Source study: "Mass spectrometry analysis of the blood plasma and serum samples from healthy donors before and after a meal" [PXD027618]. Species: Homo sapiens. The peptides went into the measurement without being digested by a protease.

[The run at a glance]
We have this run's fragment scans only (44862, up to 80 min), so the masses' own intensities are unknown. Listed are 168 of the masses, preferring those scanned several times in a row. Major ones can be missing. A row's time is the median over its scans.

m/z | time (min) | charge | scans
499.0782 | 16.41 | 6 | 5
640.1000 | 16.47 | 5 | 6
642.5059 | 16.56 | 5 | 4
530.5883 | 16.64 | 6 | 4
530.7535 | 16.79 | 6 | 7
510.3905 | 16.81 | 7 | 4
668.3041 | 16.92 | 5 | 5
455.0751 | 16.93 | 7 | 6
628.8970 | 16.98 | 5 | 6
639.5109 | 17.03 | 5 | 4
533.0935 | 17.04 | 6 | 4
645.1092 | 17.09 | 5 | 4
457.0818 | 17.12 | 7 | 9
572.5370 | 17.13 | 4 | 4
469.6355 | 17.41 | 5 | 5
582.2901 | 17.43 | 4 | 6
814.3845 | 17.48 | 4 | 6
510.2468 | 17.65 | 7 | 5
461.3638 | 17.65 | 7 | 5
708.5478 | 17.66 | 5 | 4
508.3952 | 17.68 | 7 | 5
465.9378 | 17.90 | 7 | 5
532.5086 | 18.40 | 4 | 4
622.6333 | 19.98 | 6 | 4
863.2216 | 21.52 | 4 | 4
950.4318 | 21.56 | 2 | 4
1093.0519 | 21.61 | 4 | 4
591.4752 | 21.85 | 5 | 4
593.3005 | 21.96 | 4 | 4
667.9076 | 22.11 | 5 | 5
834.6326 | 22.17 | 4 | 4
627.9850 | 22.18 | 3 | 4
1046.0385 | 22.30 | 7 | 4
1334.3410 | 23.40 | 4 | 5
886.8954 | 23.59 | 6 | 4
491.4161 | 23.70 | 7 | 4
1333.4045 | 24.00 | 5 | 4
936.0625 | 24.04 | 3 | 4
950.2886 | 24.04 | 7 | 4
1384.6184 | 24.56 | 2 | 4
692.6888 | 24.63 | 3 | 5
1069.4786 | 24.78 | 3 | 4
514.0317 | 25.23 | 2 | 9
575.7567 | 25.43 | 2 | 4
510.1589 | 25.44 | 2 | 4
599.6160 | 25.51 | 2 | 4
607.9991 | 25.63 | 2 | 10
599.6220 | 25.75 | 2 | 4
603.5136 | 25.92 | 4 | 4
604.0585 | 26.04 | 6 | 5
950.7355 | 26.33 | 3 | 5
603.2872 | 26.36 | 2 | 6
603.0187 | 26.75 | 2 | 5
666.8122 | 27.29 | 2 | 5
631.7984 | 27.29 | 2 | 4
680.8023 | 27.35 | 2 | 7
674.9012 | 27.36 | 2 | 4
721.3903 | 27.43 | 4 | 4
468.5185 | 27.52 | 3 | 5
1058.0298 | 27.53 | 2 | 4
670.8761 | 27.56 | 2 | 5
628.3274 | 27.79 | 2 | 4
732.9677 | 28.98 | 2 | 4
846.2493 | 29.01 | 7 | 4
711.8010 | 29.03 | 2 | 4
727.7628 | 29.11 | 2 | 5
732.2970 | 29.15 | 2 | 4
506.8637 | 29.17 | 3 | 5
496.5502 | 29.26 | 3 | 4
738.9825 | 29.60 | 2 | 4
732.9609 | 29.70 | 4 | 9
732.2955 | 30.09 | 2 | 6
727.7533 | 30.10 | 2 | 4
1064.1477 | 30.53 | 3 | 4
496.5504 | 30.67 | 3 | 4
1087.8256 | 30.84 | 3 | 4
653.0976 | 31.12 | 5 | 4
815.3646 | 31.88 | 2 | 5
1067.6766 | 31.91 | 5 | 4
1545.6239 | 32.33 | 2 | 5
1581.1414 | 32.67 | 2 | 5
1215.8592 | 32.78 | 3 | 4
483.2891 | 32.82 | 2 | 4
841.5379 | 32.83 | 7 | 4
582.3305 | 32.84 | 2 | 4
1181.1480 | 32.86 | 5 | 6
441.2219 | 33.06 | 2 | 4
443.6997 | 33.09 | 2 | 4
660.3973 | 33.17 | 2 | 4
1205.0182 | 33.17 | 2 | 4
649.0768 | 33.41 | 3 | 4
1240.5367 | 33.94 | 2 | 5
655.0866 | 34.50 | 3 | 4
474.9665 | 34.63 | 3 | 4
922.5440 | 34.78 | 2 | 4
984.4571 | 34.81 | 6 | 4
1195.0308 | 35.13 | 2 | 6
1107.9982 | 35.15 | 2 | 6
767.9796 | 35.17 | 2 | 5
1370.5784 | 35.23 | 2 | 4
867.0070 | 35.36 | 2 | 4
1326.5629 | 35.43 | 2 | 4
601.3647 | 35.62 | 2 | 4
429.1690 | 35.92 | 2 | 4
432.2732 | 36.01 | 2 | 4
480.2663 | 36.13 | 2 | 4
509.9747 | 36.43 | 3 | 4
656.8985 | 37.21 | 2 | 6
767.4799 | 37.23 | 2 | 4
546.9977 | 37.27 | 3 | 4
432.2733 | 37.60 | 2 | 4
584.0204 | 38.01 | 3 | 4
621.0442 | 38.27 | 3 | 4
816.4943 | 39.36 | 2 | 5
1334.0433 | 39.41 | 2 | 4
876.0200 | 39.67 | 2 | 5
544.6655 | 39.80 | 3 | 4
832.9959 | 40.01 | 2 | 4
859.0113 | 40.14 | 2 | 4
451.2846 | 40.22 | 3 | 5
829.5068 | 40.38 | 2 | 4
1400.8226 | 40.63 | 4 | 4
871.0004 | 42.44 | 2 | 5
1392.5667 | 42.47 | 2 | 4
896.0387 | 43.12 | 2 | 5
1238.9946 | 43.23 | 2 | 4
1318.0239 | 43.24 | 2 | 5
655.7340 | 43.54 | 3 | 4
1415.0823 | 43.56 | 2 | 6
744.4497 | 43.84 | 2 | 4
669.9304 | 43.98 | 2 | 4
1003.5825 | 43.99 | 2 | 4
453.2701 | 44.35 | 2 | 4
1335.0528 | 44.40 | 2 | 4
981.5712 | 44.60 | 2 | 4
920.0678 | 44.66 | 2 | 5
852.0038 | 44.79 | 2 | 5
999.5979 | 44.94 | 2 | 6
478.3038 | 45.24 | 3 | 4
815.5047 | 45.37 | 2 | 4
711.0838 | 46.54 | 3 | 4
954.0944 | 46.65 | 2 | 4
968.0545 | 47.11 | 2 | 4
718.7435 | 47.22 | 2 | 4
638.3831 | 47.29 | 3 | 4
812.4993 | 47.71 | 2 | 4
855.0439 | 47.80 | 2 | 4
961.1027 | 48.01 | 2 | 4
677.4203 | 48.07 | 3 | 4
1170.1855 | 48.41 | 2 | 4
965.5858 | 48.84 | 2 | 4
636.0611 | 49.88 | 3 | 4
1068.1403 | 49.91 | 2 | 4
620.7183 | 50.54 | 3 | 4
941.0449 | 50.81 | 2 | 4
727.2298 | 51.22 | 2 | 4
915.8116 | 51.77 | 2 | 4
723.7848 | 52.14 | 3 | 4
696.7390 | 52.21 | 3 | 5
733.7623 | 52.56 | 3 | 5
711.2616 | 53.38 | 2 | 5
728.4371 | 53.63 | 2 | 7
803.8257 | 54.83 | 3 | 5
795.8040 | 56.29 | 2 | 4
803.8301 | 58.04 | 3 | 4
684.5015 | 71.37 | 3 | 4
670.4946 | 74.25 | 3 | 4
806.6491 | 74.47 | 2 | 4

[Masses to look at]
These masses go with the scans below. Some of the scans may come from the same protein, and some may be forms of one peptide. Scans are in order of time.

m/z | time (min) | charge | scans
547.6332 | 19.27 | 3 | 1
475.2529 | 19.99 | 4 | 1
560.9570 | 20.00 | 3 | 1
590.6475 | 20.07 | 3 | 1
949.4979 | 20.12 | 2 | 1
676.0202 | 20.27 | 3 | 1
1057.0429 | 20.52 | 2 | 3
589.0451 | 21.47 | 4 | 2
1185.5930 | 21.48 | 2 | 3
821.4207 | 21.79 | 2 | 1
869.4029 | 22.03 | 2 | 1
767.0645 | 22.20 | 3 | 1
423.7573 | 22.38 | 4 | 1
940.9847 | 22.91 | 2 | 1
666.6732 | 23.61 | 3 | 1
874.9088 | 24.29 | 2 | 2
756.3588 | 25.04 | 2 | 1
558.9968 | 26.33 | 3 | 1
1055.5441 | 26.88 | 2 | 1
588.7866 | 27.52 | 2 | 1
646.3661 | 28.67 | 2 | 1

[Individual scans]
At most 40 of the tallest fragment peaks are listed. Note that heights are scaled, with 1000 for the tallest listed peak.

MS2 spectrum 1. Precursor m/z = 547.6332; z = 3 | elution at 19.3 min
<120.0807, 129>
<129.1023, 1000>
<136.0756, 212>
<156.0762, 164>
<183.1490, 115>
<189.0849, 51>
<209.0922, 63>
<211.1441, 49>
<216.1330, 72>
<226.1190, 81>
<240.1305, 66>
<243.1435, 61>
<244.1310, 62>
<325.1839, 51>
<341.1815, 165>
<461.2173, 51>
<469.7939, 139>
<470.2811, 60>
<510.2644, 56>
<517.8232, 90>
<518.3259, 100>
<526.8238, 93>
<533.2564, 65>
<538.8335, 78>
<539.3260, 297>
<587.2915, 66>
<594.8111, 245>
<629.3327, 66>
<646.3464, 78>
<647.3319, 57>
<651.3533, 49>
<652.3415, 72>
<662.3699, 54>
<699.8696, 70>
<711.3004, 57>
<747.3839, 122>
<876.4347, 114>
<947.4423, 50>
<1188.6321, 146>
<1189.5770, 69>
Annotation: 533.2564 [y(4)], 646.3464 [y(5) +I], 747.3839 [y(6) +T], 876.4347 [y(7) +E], 1188.6321 [y(10) +PSK], 594.8111 [y(10)++], 651.3533 [y(11)++ +L], 699.8696 [y(12)++ +P], 243.1435 [b(2) +KN], 129.1023 [y(1)-H2O], 226.1190 [b(2)-NH3]
Putative IDs: {"KNPLPSKETIEQEK": "99%"}
Protein: Thymosin beta-4 (TMSB4X, P62328)

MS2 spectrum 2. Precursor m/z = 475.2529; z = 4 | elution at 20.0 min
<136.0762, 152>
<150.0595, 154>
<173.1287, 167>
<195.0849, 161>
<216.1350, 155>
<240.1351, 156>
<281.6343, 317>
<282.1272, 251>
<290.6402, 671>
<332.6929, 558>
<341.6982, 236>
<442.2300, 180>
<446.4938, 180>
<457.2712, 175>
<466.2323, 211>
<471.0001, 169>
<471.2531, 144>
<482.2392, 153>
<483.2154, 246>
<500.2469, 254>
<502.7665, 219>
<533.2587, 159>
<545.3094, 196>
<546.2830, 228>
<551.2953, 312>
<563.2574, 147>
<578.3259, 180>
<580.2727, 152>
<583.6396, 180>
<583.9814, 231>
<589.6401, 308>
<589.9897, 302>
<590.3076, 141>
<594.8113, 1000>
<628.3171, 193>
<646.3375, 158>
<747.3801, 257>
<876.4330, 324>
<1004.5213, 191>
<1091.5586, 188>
Compared with scan 1, the neutral mass is about 257.10 Da heavier. Shared peaks include scan 1's y(4), y(5), y(6), y(7) and y(10)++. Moved by the same mass: scan 1's b(2) to 500.2469 (b(4) here).
Annotation: 533.2587 [y(4)], 646.3375 [y(5) +I], 747.3801 [y(6) +T], 876.4330 [y(7) +E], 1004.5213 [y(8) +K], 502.7665 [y(8)++], 1091.5586 [y(9) +S], 546.2830 [y(9)++], 594.8113 [y(10)++ +P], 500.2469 [b(4)], 482.2392 [b(4)-H2O], 483.2154 [b(4)-NH3], 580.2727 [b(5)-NH3], 290.6402 [b(5)-NH3++], 471.0001 [p-NH3++++], 216.1350 [SK internal], 442.2300 [PSKE internal], 471.2531 [p-NH3++++ isotope]
Putative IDs: {"QEKNPLPSKETIEQEK": "99%"}
Protein: Thymosin beta-4 (TMSB4X, P62328)

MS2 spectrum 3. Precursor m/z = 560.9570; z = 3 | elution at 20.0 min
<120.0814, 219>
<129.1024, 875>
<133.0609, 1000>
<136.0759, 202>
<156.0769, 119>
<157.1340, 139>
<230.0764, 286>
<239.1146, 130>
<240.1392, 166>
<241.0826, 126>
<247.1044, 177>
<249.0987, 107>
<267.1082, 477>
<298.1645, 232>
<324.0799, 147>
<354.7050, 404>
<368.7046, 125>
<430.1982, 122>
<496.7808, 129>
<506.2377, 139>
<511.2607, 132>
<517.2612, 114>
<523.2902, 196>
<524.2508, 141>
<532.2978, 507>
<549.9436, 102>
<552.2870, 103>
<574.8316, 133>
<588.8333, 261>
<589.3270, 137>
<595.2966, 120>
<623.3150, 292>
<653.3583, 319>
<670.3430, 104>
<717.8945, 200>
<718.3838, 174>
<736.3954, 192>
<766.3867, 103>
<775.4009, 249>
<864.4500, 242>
Annotation: 133.0609 [y(1) +N], 247.1044 [y(2) +N], 267.1082 [b(2) +HE], 524.2508 [b(4) +KE], 623.3150 [b(5) +V], 736.3954 [b(6) +L], 368.7046 [b(6)++], 864.4500 [b(7) +Q], 496.7808 [b(8)++ +K], 532.2978 [b(9)++ +A], 588.8333 [b(10)++ +I], 653.3583 [b(11)++ +E], 717.8945 [b(12)++ +E], 230.0764 [y(2)-NH3], 249.0987 [b(2)-H2O], 506.2377 [b(4)-H2O], 718.3838 [b(6)-H2O], 523.2902 [b(9)-H2O++], 766.3867 [b(13)-NH3++], 239.1146 [a(2)]
Putative IDs: {"HEKEVLQKAIEENN": "99%"}
Protein: Stathmin (STMN1, P16949)

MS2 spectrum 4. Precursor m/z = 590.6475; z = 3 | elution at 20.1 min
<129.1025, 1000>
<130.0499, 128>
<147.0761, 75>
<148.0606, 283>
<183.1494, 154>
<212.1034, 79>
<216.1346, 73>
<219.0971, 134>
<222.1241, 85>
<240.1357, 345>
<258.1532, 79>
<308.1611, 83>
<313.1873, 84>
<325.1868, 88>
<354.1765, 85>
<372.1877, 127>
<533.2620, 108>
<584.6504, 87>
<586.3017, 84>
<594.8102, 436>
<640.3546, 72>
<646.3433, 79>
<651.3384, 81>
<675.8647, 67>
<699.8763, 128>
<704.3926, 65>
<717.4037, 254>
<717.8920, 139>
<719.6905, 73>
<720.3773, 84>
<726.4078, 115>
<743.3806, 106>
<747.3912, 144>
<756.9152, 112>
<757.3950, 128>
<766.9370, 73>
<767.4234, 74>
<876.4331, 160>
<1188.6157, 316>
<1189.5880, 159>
Relative to scan 2, the neutral mass is about 128.06 Da lighter. Recurring here: that scan's y(4), y(5), y(6), y(7) and y(10)++. Shifted by that mass: scan 2's b(4) to 372.1877 (b(3) here).
Annotation: 533.2620 [y(4)], 646.3433 [y(5) +I], 747.3912 [y(6) +T], 876.4331 [y(7) +E], 1188.6157 [y(10) +PSK], 594.8102 [y(10)++], 699.8763 [y(12)++ +PL], 372.1877 [b(3) +EKN], 129.1025 [y(1)-H2O], 586.3017 [y(10)-NH3++], 240.1357 [b(2)-H2O], 354.1765 [b(3)-H2O], 584.6504 [p-H2O+++], 313.1873 [PSK internal], 325.1868 [NPL internal]
Putative IDs: {"EKNPLPSKETIEQEK": "99%"}
Protein: Thymosin beta-4 (TMSB4X, P62328)

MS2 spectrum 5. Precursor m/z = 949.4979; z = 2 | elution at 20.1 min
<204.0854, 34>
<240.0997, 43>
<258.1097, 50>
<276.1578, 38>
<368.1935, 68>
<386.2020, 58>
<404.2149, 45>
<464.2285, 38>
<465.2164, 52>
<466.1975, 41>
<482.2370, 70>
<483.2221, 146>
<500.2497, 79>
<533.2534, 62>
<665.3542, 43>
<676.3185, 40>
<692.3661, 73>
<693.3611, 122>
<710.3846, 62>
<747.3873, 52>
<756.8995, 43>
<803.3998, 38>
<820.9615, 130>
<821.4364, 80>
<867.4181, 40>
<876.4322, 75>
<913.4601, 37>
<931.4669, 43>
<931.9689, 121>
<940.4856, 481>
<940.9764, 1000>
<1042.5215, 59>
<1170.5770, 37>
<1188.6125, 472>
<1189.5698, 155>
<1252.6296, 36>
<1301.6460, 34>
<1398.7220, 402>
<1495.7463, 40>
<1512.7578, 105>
Same neutral mass as scan 2, in a different charge state and at about the same time. The peaks in common include that scan's b(4), y(4), y(6) and y(7).
Annotation: 276.1578 [y(2) +EK], 404.2149 [y(3) +Q], 533.2534 [y(4) +E], 747.3873 [y(6) +TI], 876.4322 [y(7) +E], 1188.6125 [y(10) +PSK], 1398.7220 [y(12) +PL], 756.8995 [y(13)++ +N], 820.9615 [y(14)++ +K], 258.1097 [b(2) +QE], 386.2020 [b(3) +K], 500.2497 [b(4) +N], 710.3846 [b(6) +PL], 1252.6296 [b(11)], 1170.5770 [y(10)-H2O], 1495.7463 [y(13)-NH3], 240.0997 [b(2)-H2O], 368.1935 [b(3)-H2O], 482.2370 [b(4)-H2O], 483.2221 [b(4)-NH3], 692.3661 [b(6)-H2O], 693.3611 [b(6)-NH3], 803.3998 [b(14)-NH3++], 940.4856 [p-H2O++], 940.9764 [p-NH3++]
Putative IDs: {"QEKNPLPSKETIEQEK": "99%"}
Protein: Thymosin beta-4 (TMSB4X, P62328)

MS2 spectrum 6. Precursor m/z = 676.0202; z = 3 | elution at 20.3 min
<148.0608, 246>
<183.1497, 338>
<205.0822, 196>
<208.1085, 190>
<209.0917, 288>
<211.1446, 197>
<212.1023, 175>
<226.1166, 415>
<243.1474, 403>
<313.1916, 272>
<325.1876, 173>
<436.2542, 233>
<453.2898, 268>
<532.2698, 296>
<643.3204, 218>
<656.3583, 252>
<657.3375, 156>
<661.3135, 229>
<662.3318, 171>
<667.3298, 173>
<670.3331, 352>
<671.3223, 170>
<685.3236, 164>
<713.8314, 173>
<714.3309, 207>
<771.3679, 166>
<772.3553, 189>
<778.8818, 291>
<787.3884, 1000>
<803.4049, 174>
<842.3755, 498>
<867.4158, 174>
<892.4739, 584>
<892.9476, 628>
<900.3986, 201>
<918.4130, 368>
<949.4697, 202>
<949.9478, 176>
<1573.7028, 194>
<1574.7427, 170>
Against scan 1, the neutral mass is about 385.16 Da heavier. Shared peaks include that scan's b(2). Moved by the same mass, divided by the ion's charge: that scan's y(4) to 918.4130 (y(8) here), y(10)++ to 787.3884 (y(14)++ here).
Annotation: 148.0608 [y(1) +E], 205.0822 [y(2) +G], 532.2698 [y(5) +KQA], 661.3135 [y(6) +E], 918.4130 [y(8) +EQ], 787.3884 [y(14)++], 892.4739 [y(16)++ +PL], 949.4697 [y(17)++ +N], 243.1474 [b(2) +KN], 453.2898 [b(4) +PL], 771.3679 [y(7)-H2O], 772.3553 [y(7)-NH3], 900.3986 [y(8)-H2O], 778.8818 [y(14)-NH3++], 226.1166 [b(2)-NH3], 436.2542 [b(4)-NH3], 670.3331 [p-NH3+++], 183.1497 [PL-CO internal], 211.1446 [PL internal], 212.1023 [NP internal], 325.1876 [NPL internal], 656.3583 [PSKETI internal]
Putative IDs: {"KNPLPSKETIEQEKQAGE": "90%"}
Protein: Thymosin beta-4 (TMSB4X, P62328)

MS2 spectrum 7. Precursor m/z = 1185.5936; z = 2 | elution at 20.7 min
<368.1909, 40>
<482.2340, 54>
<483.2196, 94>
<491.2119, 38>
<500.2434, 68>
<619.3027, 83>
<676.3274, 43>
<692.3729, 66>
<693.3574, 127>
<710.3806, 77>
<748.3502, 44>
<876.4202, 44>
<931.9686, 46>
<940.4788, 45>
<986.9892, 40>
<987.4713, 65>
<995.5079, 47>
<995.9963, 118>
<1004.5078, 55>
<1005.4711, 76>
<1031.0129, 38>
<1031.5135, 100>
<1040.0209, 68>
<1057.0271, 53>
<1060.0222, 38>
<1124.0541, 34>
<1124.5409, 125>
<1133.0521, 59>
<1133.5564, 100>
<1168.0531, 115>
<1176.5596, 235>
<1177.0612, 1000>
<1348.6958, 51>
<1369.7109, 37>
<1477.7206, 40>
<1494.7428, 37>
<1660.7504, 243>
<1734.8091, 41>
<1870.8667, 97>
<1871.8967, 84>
Relative to scan 5, the neutral mass is about 472.19 Da heavier. The peaks in common include that scan's b(4) and b(6). Moved by the same mass: that scan's y(2) to 748.3502 (y(7) here), y(3) to 876.4202 (y(8) here).
Annotation: 491.2119 [y(5)], 619.3027 [y(6) +K], 748.3502 [y(7) +E], 876.4202 [y(8) +Q], 1057.0271 [y(19)++], 500.2434 [b(4)], 710.3806 [b(6) +PL], 1494.7428 [b(13)], 940.4788 [b(16)++ +QEK], 1004.5078 [b(17)++ +Q], 1040.0209 [b(18)++ +A], 1133.0521 [b(20)++ +GE], 368.1909 [b(3)-H2O], 482.2340 [b(4)-H2O], 483.2196 [b(4)-NH3], 692.3729 [b(6)-H2O], 693.3574 [b(6)-NH3], 1348.6958 [b(12)-NH3], 1477.7206 [b(13)-NH3], 931.9686 [b(16)-NH3++], 995.5079 [b(17)-H2O++], 995.9963 [b(17)-NH3++], 1031.0129 [b(18)-H2O++], 1031.5135 [b(18)-NH3++], 1060.0222 [b(19)-NH3++], 1124.0541 [b(20)-H2O++], 1124.5409 [b(20)-NH3++], 1176.5596 [p-H2O++], 1177.0612 [p-NH3++], 1133.5564 [b(20)++ isotope]
Putative IDs: {"QEKNPLPSKETIEQEKQAGES": "99%"}
Protein: Thymosin beta-4 (TMSB4X, P62328)

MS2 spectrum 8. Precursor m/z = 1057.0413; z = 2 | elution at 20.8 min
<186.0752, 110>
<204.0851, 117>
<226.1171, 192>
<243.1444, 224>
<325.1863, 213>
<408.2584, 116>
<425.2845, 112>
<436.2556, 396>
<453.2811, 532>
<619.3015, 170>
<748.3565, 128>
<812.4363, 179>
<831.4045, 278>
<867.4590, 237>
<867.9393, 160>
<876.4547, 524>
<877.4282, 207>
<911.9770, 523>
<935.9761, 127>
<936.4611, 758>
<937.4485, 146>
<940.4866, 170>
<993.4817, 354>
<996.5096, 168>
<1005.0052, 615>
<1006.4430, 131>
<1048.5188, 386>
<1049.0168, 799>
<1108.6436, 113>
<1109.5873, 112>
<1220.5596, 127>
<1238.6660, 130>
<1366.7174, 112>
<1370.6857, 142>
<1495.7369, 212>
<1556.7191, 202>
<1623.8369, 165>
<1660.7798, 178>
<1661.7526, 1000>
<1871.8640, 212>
Compared with scan 6, this peptide measures about 87.03 Da heavier. Shared peaks include that scan's b(2) and b(4). Shifted by that mass, divided by the ion's charge: scan 6's y(5) to 619.3015 (y(6) here), y(6) to 748.3565 (y(7) here), y(16)++ to 935.9761 (y(17)++ here).
Annotation: 619.3015 [y(6)], 748.3565 [y(7) +E], 1660.7798 [y(15)], 935.9761 [y(17)++ +PL], 243.1444 [b(2) +KN], 453.2811 [b(4) +PL], 1108.6436 [b(10)], 226.1171 [b(2)-NH3], 436.2556 [b(4)-NH3], 867.4590 [b(15)-NH3++], 425.2845 [a(4)], 1048.5188 [p-NH3++], 325.1863 [NPL internal], 1049.0168 [p-NH3++ isotope]
Putative IDs: {"KNPLPSKETIEQEKQAGES": "90%"}
Protein: Thymosin beta-4 (TMSB4X, P62328)

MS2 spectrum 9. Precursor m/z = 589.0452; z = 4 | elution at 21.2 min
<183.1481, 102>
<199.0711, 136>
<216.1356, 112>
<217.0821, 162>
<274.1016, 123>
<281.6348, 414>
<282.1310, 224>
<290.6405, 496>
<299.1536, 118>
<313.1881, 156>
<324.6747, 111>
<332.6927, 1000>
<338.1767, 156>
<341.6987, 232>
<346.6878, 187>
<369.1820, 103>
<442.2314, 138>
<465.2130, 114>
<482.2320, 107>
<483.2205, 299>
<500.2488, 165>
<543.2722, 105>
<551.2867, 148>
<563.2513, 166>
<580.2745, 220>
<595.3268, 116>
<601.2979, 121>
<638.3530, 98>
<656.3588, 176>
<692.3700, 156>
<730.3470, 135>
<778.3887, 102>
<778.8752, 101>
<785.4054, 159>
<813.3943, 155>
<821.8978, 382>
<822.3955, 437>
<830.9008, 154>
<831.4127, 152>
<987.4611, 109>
Annotation: 830.9008 [y(15)++], 369.1820 [b(3) +[Gln->pyro-Glu]-QEK], 483.2205 [b(4) +N], 580.2745 [b(5) +P], 290.6405 [b(5)++], 217.0821 [y(2)-H2O], 274.1016 [y(3)-H2O], 601.2979 [y(6)-H2O], 821.8978 [y(15)-H2O++], 822.3955 [y(15)-NH3++], 465.2130 [b(4)-H2O], 563.2513 [b(5)-NH3], 281.6348 [b(5)-H2O++], 282.1310 [b(5)-NH3++], 338.1767 [b(6)-H2O++], 216.1356 [SK internal], 313.1881 [PSK internal], 442.2314 [PSKE internal], 656.3588 [PSKETI internal]
Putative IDs: {"[Gln->pyro-Glu]-QEKNPLPSKETIEQEKQAGES": "60%"}
Protein: Thymosin beta-4 (TMSB4X, P62328), if the peptide is right

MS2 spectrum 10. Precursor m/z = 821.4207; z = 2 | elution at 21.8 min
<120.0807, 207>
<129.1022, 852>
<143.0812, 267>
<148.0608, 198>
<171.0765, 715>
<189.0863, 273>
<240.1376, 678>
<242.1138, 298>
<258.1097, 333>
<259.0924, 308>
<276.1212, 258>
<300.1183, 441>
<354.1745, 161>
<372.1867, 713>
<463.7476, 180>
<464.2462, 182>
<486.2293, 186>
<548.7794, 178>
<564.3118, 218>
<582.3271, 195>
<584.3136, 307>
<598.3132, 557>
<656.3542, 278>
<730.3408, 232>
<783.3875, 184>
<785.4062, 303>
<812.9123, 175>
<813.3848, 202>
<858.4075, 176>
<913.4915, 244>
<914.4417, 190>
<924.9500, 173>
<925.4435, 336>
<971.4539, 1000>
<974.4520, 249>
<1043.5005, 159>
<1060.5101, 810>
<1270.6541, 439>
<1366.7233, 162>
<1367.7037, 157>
Annotation: 148.0608 [y(1) +E], 276.1212 [y(2) +Q], 1060.5101 [y(9)], 1270.6541 [y(11) +PL], 372.1867 [b(3) +EKN], 582.3271 [b(5) +PL], 1366.7233 [b(12)], 258.1097 [y(2)-H2O], 259.0924 [y(2)-NH3], 858.4075 [y(7)-H2O], 1043.5005 [y(9)-NH3], 240.1376 [b(2)-H2O], 354.1745 [b(3)-H2O], 564.3118 [b(5)-H2O], 812.9123 [p-NH3++]
Putative IDs: {"EKNPLPSKETIEQE": "90%"}
Protein: Thymosin beta-4 (TMSB4X, P62328)

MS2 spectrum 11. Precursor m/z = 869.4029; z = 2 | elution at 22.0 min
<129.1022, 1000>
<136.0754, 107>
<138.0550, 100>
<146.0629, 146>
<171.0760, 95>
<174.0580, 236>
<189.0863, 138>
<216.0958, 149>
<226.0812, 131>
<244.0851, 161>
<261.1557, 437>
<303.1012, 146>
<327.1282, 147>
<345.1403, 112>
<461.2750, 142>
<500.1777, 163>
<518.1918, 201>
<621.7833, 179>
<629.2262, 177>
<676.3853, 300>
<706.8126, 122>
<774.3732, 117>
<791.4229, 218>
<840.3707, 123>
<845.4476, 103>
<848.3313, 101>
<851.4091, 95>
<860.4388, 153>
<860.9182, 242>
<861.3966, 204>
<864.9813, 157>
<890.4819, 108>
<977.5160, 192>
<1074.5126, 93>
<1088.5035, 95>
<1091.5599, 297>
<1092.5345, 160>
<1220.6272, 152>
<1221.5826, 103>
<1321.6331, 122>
Annotation: 261.1557 [y(2) +KN], 461.2750 [y(4) +SI], 676.3853 [y(6) +SK], 791.4229 [y(7) +D], 890.4819 [y(8) +V], 977.5160 [y(9) +S], 1091.5599 [y(10) +N], 1220.6272 [y(11) +E], 1321.6331 [y(12) +T], 174.0580 [b(1) +[Acetyl]-M], 303.1012 [b(2) +E], 518.1918 [b(4) +NT], 774.3732 [y(14)-NH3++], 500.1777 [b(4)-H2O], 629.2262 [b(5)-H2O], 146.0629 [a(1)], 216.0958 [NT internal], 327.1282 [ENT-H2O internal], 345.1403 [ENT internal]
Putative IDs: {"[Acetyl]-MENTENSVDSKSIKN": "99%"}
Protein: Caspase-3 (CASP3, P42574)

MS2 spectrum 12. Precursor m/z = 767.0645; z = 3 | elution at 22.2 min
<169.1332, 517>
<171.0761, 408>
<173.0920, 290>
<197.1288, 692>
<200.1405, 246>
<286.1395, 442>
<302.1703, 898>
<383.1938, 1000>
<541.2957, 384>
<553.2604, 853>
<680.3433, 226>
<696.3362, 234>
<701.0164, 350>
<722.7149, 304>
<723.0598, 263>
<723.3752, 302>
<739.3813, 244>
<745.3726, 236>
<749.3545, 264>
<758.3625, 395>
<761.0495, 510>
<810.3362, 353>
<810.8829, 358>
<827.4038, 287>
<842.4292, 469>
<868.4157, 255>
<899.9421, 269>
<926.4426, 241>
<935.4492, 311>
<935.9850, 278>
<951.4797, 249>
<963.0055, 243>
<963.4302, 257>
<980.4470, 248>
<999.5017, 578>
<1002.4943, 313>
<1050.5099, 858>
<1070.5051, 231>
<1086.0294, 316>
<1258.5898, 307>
Annotation: 302.1703 [y(3) +PVS], 951.4797 [y(18)++], 1050.5099 [y(20)++ +PT], 1086.0294 [y(21)++ +A], 200.1405 [b(2) +KA], 842.4292 [b(8)], 935.4492 [b(18)++], 999.5017 [b(19)++ +K], 541.2957 [y(5)-H2O], 926.4426 [b(18)-H2O++], 761.0495 [p-H2O+++], 286.1395 [STP internal]
Putative IDs: {"KAPTTVEDRVGDSTPVSEKPVS": "90%"}
Protein: Golgi reassembly-stacking protein 2 (GORASP2, Q9H8Y8)

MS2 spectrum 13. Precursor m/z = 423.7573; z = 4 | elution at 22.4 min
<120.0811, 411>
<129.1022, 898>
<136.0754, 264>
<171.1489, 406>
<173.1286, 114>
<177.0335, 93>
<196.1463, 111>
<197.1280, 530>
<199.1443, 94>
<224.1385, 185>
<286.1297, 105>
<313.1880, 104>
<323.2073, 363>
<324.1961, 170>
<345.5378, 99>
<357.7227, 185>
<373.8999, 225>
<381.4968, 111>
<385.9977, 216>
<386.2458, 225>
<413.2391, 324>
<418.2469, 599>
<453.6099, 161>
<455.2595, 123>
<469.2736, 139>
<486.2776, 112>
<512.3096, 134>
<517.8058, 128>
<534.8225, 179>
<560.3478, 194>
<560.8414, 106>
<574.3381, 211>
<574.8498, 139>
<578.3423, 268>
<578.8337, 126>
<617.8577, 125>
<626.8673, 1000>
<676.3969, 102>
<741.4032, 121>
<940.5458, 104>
Annotation: 413.2391 [y(4)], 741.4032 [y(7) +AEK], 940.5458 [y(9) +AK], 534.8225 [y(10)++ +K], 578.3423 [y(11)++ +S], 626.8673 [y(12)++ +P], 418.2469 [y(12)+++], 676.3969 [y(13)++ +V], 617.8577 [y(12)-H2O++], 224.1385 [b(2)-H2O], 323.2073 [b(3)-H2O], 324.1961 [b(3)-NH3], 313.1880 [PSK internal]
Putative IDs: {"QLVVPSKAKAEKPPLS": "90%"}
Protein: TSC22 domain family protein 4 (TSC22D4, Q9Y3Q8)

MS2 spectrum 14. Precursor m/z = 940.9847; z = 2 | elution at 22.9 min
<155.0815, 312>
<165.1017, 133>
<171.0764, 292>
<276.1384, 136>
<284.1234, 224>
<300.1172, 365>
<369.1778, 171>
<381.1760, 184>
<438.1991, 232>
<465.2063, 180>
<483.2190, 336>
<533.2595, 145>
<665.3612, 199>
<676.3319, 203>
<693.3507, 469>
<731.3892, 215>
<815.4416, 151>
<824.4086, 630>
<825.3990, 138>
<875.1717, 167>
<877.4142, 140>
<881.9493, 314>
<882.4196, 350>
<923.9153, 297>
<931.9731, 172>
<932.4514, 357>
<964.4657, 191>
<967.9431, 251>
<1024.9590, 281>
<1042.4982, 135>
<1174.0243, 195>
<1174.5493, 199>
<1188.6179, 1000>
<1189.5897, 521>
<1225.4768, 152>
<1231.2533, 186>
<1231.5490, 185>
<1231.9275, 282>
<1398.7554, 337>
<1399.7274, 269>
Compared with scan 5, the neutral mass is about 17.03 Da lighter. Recurring here: scan 5's y(4) and y(10). Shifted by that mass: scan 5's b(3) to 369.1778, b(4) to 483.2190, b(6) to 693.3507.
Annotation: 533.2595 [y(4)], 1188.6179 [y(10)], 1398.7554 [y(12) +PL], 369.1778 [b(3) +[Gln->pyro-Glu]-QEK], 483.2190 [b(4) +N], 693.3507 [b(6) +PL], 465.2063 [b(4)-H2O], 676.3319 [b(6)-NH3], 665.3612 [a(6)], 931.9731 [p-H2O++]
Putative IDs: {"[Gln->pyro-Glu]-QEKNPLPSKETIEQEK": "90%"}
Protein: Thymosin beta-4 (TMSB4X, P62328)

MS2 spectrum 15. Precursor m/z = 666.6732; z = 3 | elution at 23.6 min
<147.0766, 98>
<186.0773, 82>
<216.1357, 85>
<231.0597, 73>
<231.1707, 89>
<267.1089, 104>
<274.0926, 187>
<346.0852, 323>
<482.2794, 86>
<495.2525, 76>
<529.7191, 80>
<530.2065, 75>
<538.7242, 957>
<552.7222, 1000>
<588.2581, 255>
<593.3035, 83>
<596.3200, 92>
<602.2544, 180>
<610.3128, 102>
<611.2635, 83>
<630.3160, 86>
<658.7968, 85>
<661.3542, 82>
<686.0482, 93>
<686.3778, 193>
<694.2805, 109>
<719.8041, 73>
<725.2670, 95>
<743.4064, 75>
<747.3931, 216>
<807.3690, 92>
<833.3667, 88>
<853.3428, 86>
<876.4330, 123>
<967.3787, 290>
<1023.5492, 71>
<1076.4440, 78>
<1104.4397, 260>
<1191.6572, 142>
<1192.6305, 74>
Annotation: 147.0766 [y(1) +Q], 1023.5492 [y(9)], 1191.6572 [y(11) +PA], 596.3200 [y(11)++], 267.1089 [b(2) +HE], 694.2805 [b(7)], 807.3690 [b(8) +L]
Putative IDs: {"HEGPGSELPAGALYRKTSQ": "90%"}
Protein: Dynactin subunit 1 (DCTN1, Q14203)

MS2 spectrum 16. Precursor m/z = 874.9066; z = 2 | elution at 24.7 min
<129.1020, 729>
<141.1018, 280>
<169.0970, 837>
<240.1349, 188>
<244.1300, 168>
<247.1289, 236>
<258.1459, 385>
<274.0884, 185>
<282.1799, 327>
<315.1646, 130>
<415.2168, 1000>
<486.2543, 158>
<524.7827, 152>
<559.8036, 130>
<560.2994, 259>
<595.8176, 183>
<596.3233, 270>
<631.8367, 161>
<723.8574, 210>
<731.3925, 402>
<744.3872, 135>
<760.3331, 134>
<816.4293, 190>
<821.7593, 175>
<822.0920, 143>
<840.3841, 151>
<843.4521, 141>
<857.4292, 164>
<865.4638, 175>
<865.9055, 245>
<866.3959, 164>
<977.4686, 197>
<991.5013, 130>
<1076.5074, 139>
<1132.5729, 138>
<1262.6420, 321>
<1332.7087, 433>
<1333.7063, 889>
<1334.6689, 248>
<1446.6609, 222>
Annotation: 258.1459 [y(3) +PAA], 315.1646 [y(4) +G], 840.3841 [y(9)], 1076.5074 [y(11) +VH], 723.8574 [y(15)++], 240.1349 [y(3)-H2O], 865.9055 [p-H2O++], 866.3959 [p-NH3++]
Putative IDs: {"GMNPSSVVHHVSDSGPAA": "90%"}
Protein: Trem-like transcript 1 protein (TREML1, Q86YW5)

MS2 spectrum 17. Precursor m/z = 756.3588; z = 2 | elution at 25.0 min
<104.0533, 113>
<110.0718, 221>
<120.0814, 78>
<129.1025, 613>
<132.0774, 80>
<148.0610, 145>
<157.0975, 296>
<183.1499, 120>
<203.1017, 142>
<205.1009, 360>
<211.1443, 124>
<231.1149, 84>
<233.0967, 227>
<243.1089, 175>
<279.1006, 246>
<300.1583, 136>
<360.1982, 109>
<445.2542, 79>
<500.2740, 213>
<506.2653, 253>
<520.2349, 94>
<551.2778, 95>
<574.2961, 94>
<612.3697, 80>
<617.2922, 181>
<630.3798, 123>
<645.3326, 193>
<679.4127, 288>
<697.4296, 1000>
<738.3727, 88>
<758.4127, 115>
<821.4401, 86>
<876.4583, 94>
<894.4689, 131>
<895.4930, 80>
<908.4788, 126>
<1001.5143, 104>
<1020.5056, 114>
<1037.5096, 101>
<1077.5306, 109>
Annotation: 148.0610 [y(1) +E], 279.1006 [y(2) +M], 506.2653 [y(4) +KV], 821.4401 [y(7) +TTI], 908.4788 [y(8) +S], 1037.5096 [y(9) +E], 233.0967 [b(2) +TM], 1020.5056 [y(9)-NH3], 574.2961 [y(10)-H2O++], 205.1009 [a(2)], 104.0533 [imm(M)]
Putative IDs: {"TMNQESTTIKVME": "99%"}
Protein: Rho GTPase-activating protein 18 (ARHGAP18, Q8N392)

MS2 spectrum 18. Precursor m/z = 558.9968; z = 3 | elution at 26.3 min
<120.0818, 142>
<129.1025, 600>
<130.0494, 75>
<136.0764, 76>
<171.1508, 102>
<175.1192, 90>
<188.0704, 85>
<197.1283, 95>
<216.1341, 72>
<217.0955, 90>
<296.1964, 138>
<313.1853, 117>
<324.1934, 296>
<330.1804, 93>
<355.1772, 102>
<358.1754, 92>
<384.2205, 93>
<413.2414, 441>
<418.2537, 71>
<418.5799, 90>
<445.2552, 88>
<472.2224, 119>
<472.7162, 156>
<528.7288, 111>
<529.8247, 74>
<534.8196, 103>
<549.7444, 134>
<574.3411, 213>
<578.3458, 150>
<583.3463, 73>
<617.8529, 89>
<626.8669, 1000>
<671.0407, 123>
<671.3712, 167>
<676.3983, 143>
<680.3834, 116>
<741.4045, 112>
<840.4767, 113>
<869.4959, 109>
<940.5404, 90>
Against scan 13, this peptide measures about 17.03 Da lighter. Recurring here: scan 13's y(4), y(7), y(9), y(10)++, y(11)++, y(12)++ and y(13)++.
Annotation: 413.2414 [y(4)], 741.4045 [y(7) +AEK], 869.4959 [y(8) +K], 940.5404 [y(9) +A], 534.8196 [y(10)++ +K], 578.3458 [y(11)++ +S], 626.8669 [y(12)++ +P], 676.3983 [y(13)++ +V], 324.1934 [b(3) +[Gln->pyro-Glu]-QLV], 617.8529 [y(12)-H2O++], 197.1283 [a(2)], 296.1964 [a(3)], 216.1341 [SK internal], 313.1853 [PSK internal], 384.2205 [PSKA internal]
Putative IDs: {"[Gln->pyro-Glu]-QLVVPSKAKAEKPPLS": "99%"}
Protein: TSC22 domain family protein 4 (TSC22D4, Q9Y3Q8)

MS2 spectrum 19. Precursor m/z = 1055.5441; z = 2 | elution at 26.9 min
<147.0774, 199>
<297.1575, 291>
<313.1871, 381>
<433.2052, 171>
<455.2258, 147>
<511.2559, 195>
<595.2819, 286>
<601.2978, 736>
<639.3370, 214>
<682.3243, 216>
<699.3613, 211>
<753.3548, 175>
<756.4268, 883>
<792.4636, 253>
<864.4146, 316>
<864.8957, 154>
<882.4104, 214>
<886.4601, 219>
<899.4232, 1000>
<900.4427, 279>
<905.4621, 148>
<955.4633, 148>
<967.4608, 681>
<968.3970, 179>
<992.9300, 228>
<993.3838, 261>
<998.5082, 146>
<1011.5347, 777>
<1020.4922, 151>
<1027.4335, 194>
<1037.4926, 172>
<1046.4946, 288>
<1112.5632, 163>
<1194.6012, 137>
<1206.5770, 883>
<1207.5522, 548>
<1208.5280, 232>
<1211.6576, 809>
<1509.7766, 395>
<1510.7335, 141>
Annotation: 147.0774 [y(1) +Q], 433.2052 [y(4) +QSA], 601.2978 [y(6) +PA], 899.4232 [y(9) +PSN], 998.5082 [y(10) +V], 1211.6576 [b(12)], 1509.7766 [b(15) +PSN], 882.4104 [y(9)-NH3], 297.1575 [PAQ internal], 313.1871 [PSK internal], 455.2258 [PAQSA internal], 595.2819 [PSNPAQ internal]
Putative IDs: {"SLPSKPSSTLNVPSNPAQSAQ": "90%"}
Protein: Protein kinase C and casein kinase substrate in neurons protein 2 (PACSIN2, Q9UNF0)

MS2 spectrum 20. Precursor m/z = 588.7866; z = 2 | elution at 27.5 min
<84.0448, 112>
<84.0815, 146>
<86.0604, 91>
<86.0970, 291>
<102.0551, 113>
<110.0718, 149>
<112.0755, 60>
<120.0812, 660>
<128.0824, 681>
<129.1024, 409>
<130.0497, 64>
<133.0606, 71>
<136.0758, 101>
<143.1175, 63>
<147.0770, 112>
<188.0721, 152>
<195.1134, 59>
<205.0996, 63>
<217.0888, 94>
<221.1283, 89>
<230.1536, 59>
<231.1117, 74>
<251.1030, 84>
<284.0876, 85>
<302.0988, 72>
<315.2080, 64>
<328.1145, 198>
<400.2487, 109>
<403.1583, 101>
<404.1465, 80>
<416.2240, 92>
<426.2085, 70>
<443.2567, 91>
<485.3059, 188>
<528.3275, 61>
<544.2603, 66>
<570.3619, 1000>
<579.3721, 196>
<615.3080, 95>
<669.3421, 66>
Annotation: none
Putative IDs: no confident match

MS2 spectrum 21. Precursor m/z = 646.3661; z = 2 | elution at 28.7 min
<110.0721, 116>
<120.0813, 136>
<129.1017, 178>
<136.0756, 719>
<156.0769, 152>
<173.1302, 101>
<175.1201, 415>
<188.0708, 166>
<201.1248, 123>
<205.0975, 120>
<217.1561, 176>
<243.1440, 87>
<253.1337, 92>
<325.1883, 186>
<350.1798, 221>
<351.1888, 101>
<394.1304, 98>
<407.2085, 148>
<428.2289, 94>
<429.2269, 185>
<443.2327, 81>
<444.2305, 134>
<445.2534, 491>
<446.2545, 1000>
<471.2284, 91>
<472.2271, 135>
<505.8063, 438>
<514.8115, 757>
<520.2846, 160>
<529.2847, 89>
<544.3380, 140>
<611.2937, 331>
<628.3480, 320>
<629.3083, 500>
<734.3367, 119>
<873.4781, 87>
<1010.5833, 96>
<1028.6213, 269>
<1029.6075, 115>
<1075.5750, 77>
Annotation: none
Putative IDs: unidentified

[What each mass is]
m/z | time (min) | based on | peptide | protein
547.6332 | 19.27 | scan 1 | KNPLPSKETIEQEK | TMSB4X
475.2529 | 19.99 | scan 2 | QEKNPLPSKETIEQEK | TMSB4X
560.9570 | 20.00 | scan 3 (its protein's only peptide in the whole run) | HEKEVLQKAIEENN | STMN1 (rests on one peptide)
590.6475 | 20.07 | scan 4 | EKNPLPSKETIEQEK | TMSB4X
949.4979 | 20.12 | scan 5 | QEKNPLPSKETIEQEK | TMSB4X
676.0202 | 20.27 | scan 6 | KNPLPSKETIEQEKQAGE | TMSB4X
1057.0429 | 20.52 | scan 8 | KNPLPSKETIEQEKQAGES | TMSB4X
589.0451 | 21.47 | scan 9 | [Gln->pyro-Glu]-QEKNPLPSKETIEQEKQAGES (uncertain) | TMSB4X, if the peptide is right
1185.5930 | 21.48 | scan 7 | QEKNPLPSKETIEQEKQAGES | TMSB4X
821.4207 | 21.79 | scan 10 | EKNPLPSKETIEQE | TMSB4X
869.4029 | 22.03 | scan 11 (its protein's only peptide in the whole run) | [Acetyl]-MENTENSVDSKSIKN | CASP3 (rests on one peptide)
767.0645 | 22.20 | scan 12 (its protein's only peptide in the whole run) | KAPTTVEDRVGDSTPVSEKPVS | GORASP2 (rests on one peptide)
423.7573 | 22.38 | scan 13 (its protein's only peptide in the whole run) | QLVVPSKAKAEKPPLS | TSC22D4 (rests on one peptide)
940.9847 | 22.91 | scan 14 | [Gln->pyro-Glu]-QEKNPLPSKETIEQEK | TMSB4X
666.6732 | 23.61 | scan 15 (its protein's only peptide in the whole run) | HEGPGSELPAGALYRKTSQ | DCTN1 (rests on one peptide)
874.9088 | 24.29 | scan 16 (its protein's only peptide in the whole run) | GMNPSSVVHHVSDSGPAA | TREML1 (rests on one peptide)
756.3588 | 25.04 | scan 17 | TMNQESTTIKVME | ARHGAP18
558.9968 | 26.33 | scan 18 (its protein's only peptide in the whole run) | [Gln->pyro-Glu]-QLVVPSKAKAEKPPLS | TSC22D4 (rests on one peptide)
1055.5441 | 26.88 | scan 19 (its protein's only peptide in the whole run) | SLPSKPSSTLNVPSNPAQSAQ | PACSIN2 (rests on one peptide)
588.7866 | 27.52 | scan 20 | unknown | -
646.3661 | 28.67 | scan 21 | unknown | -

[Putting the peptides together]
- Scans 1, 2, 4, 5, 6, 7, 8, 10 and 14: 7 peptides of Thymosin beta-4 (TMSB4X, P62328). These scans cover residues 24-44 of its 44 residues. Scan 9 may belong here too.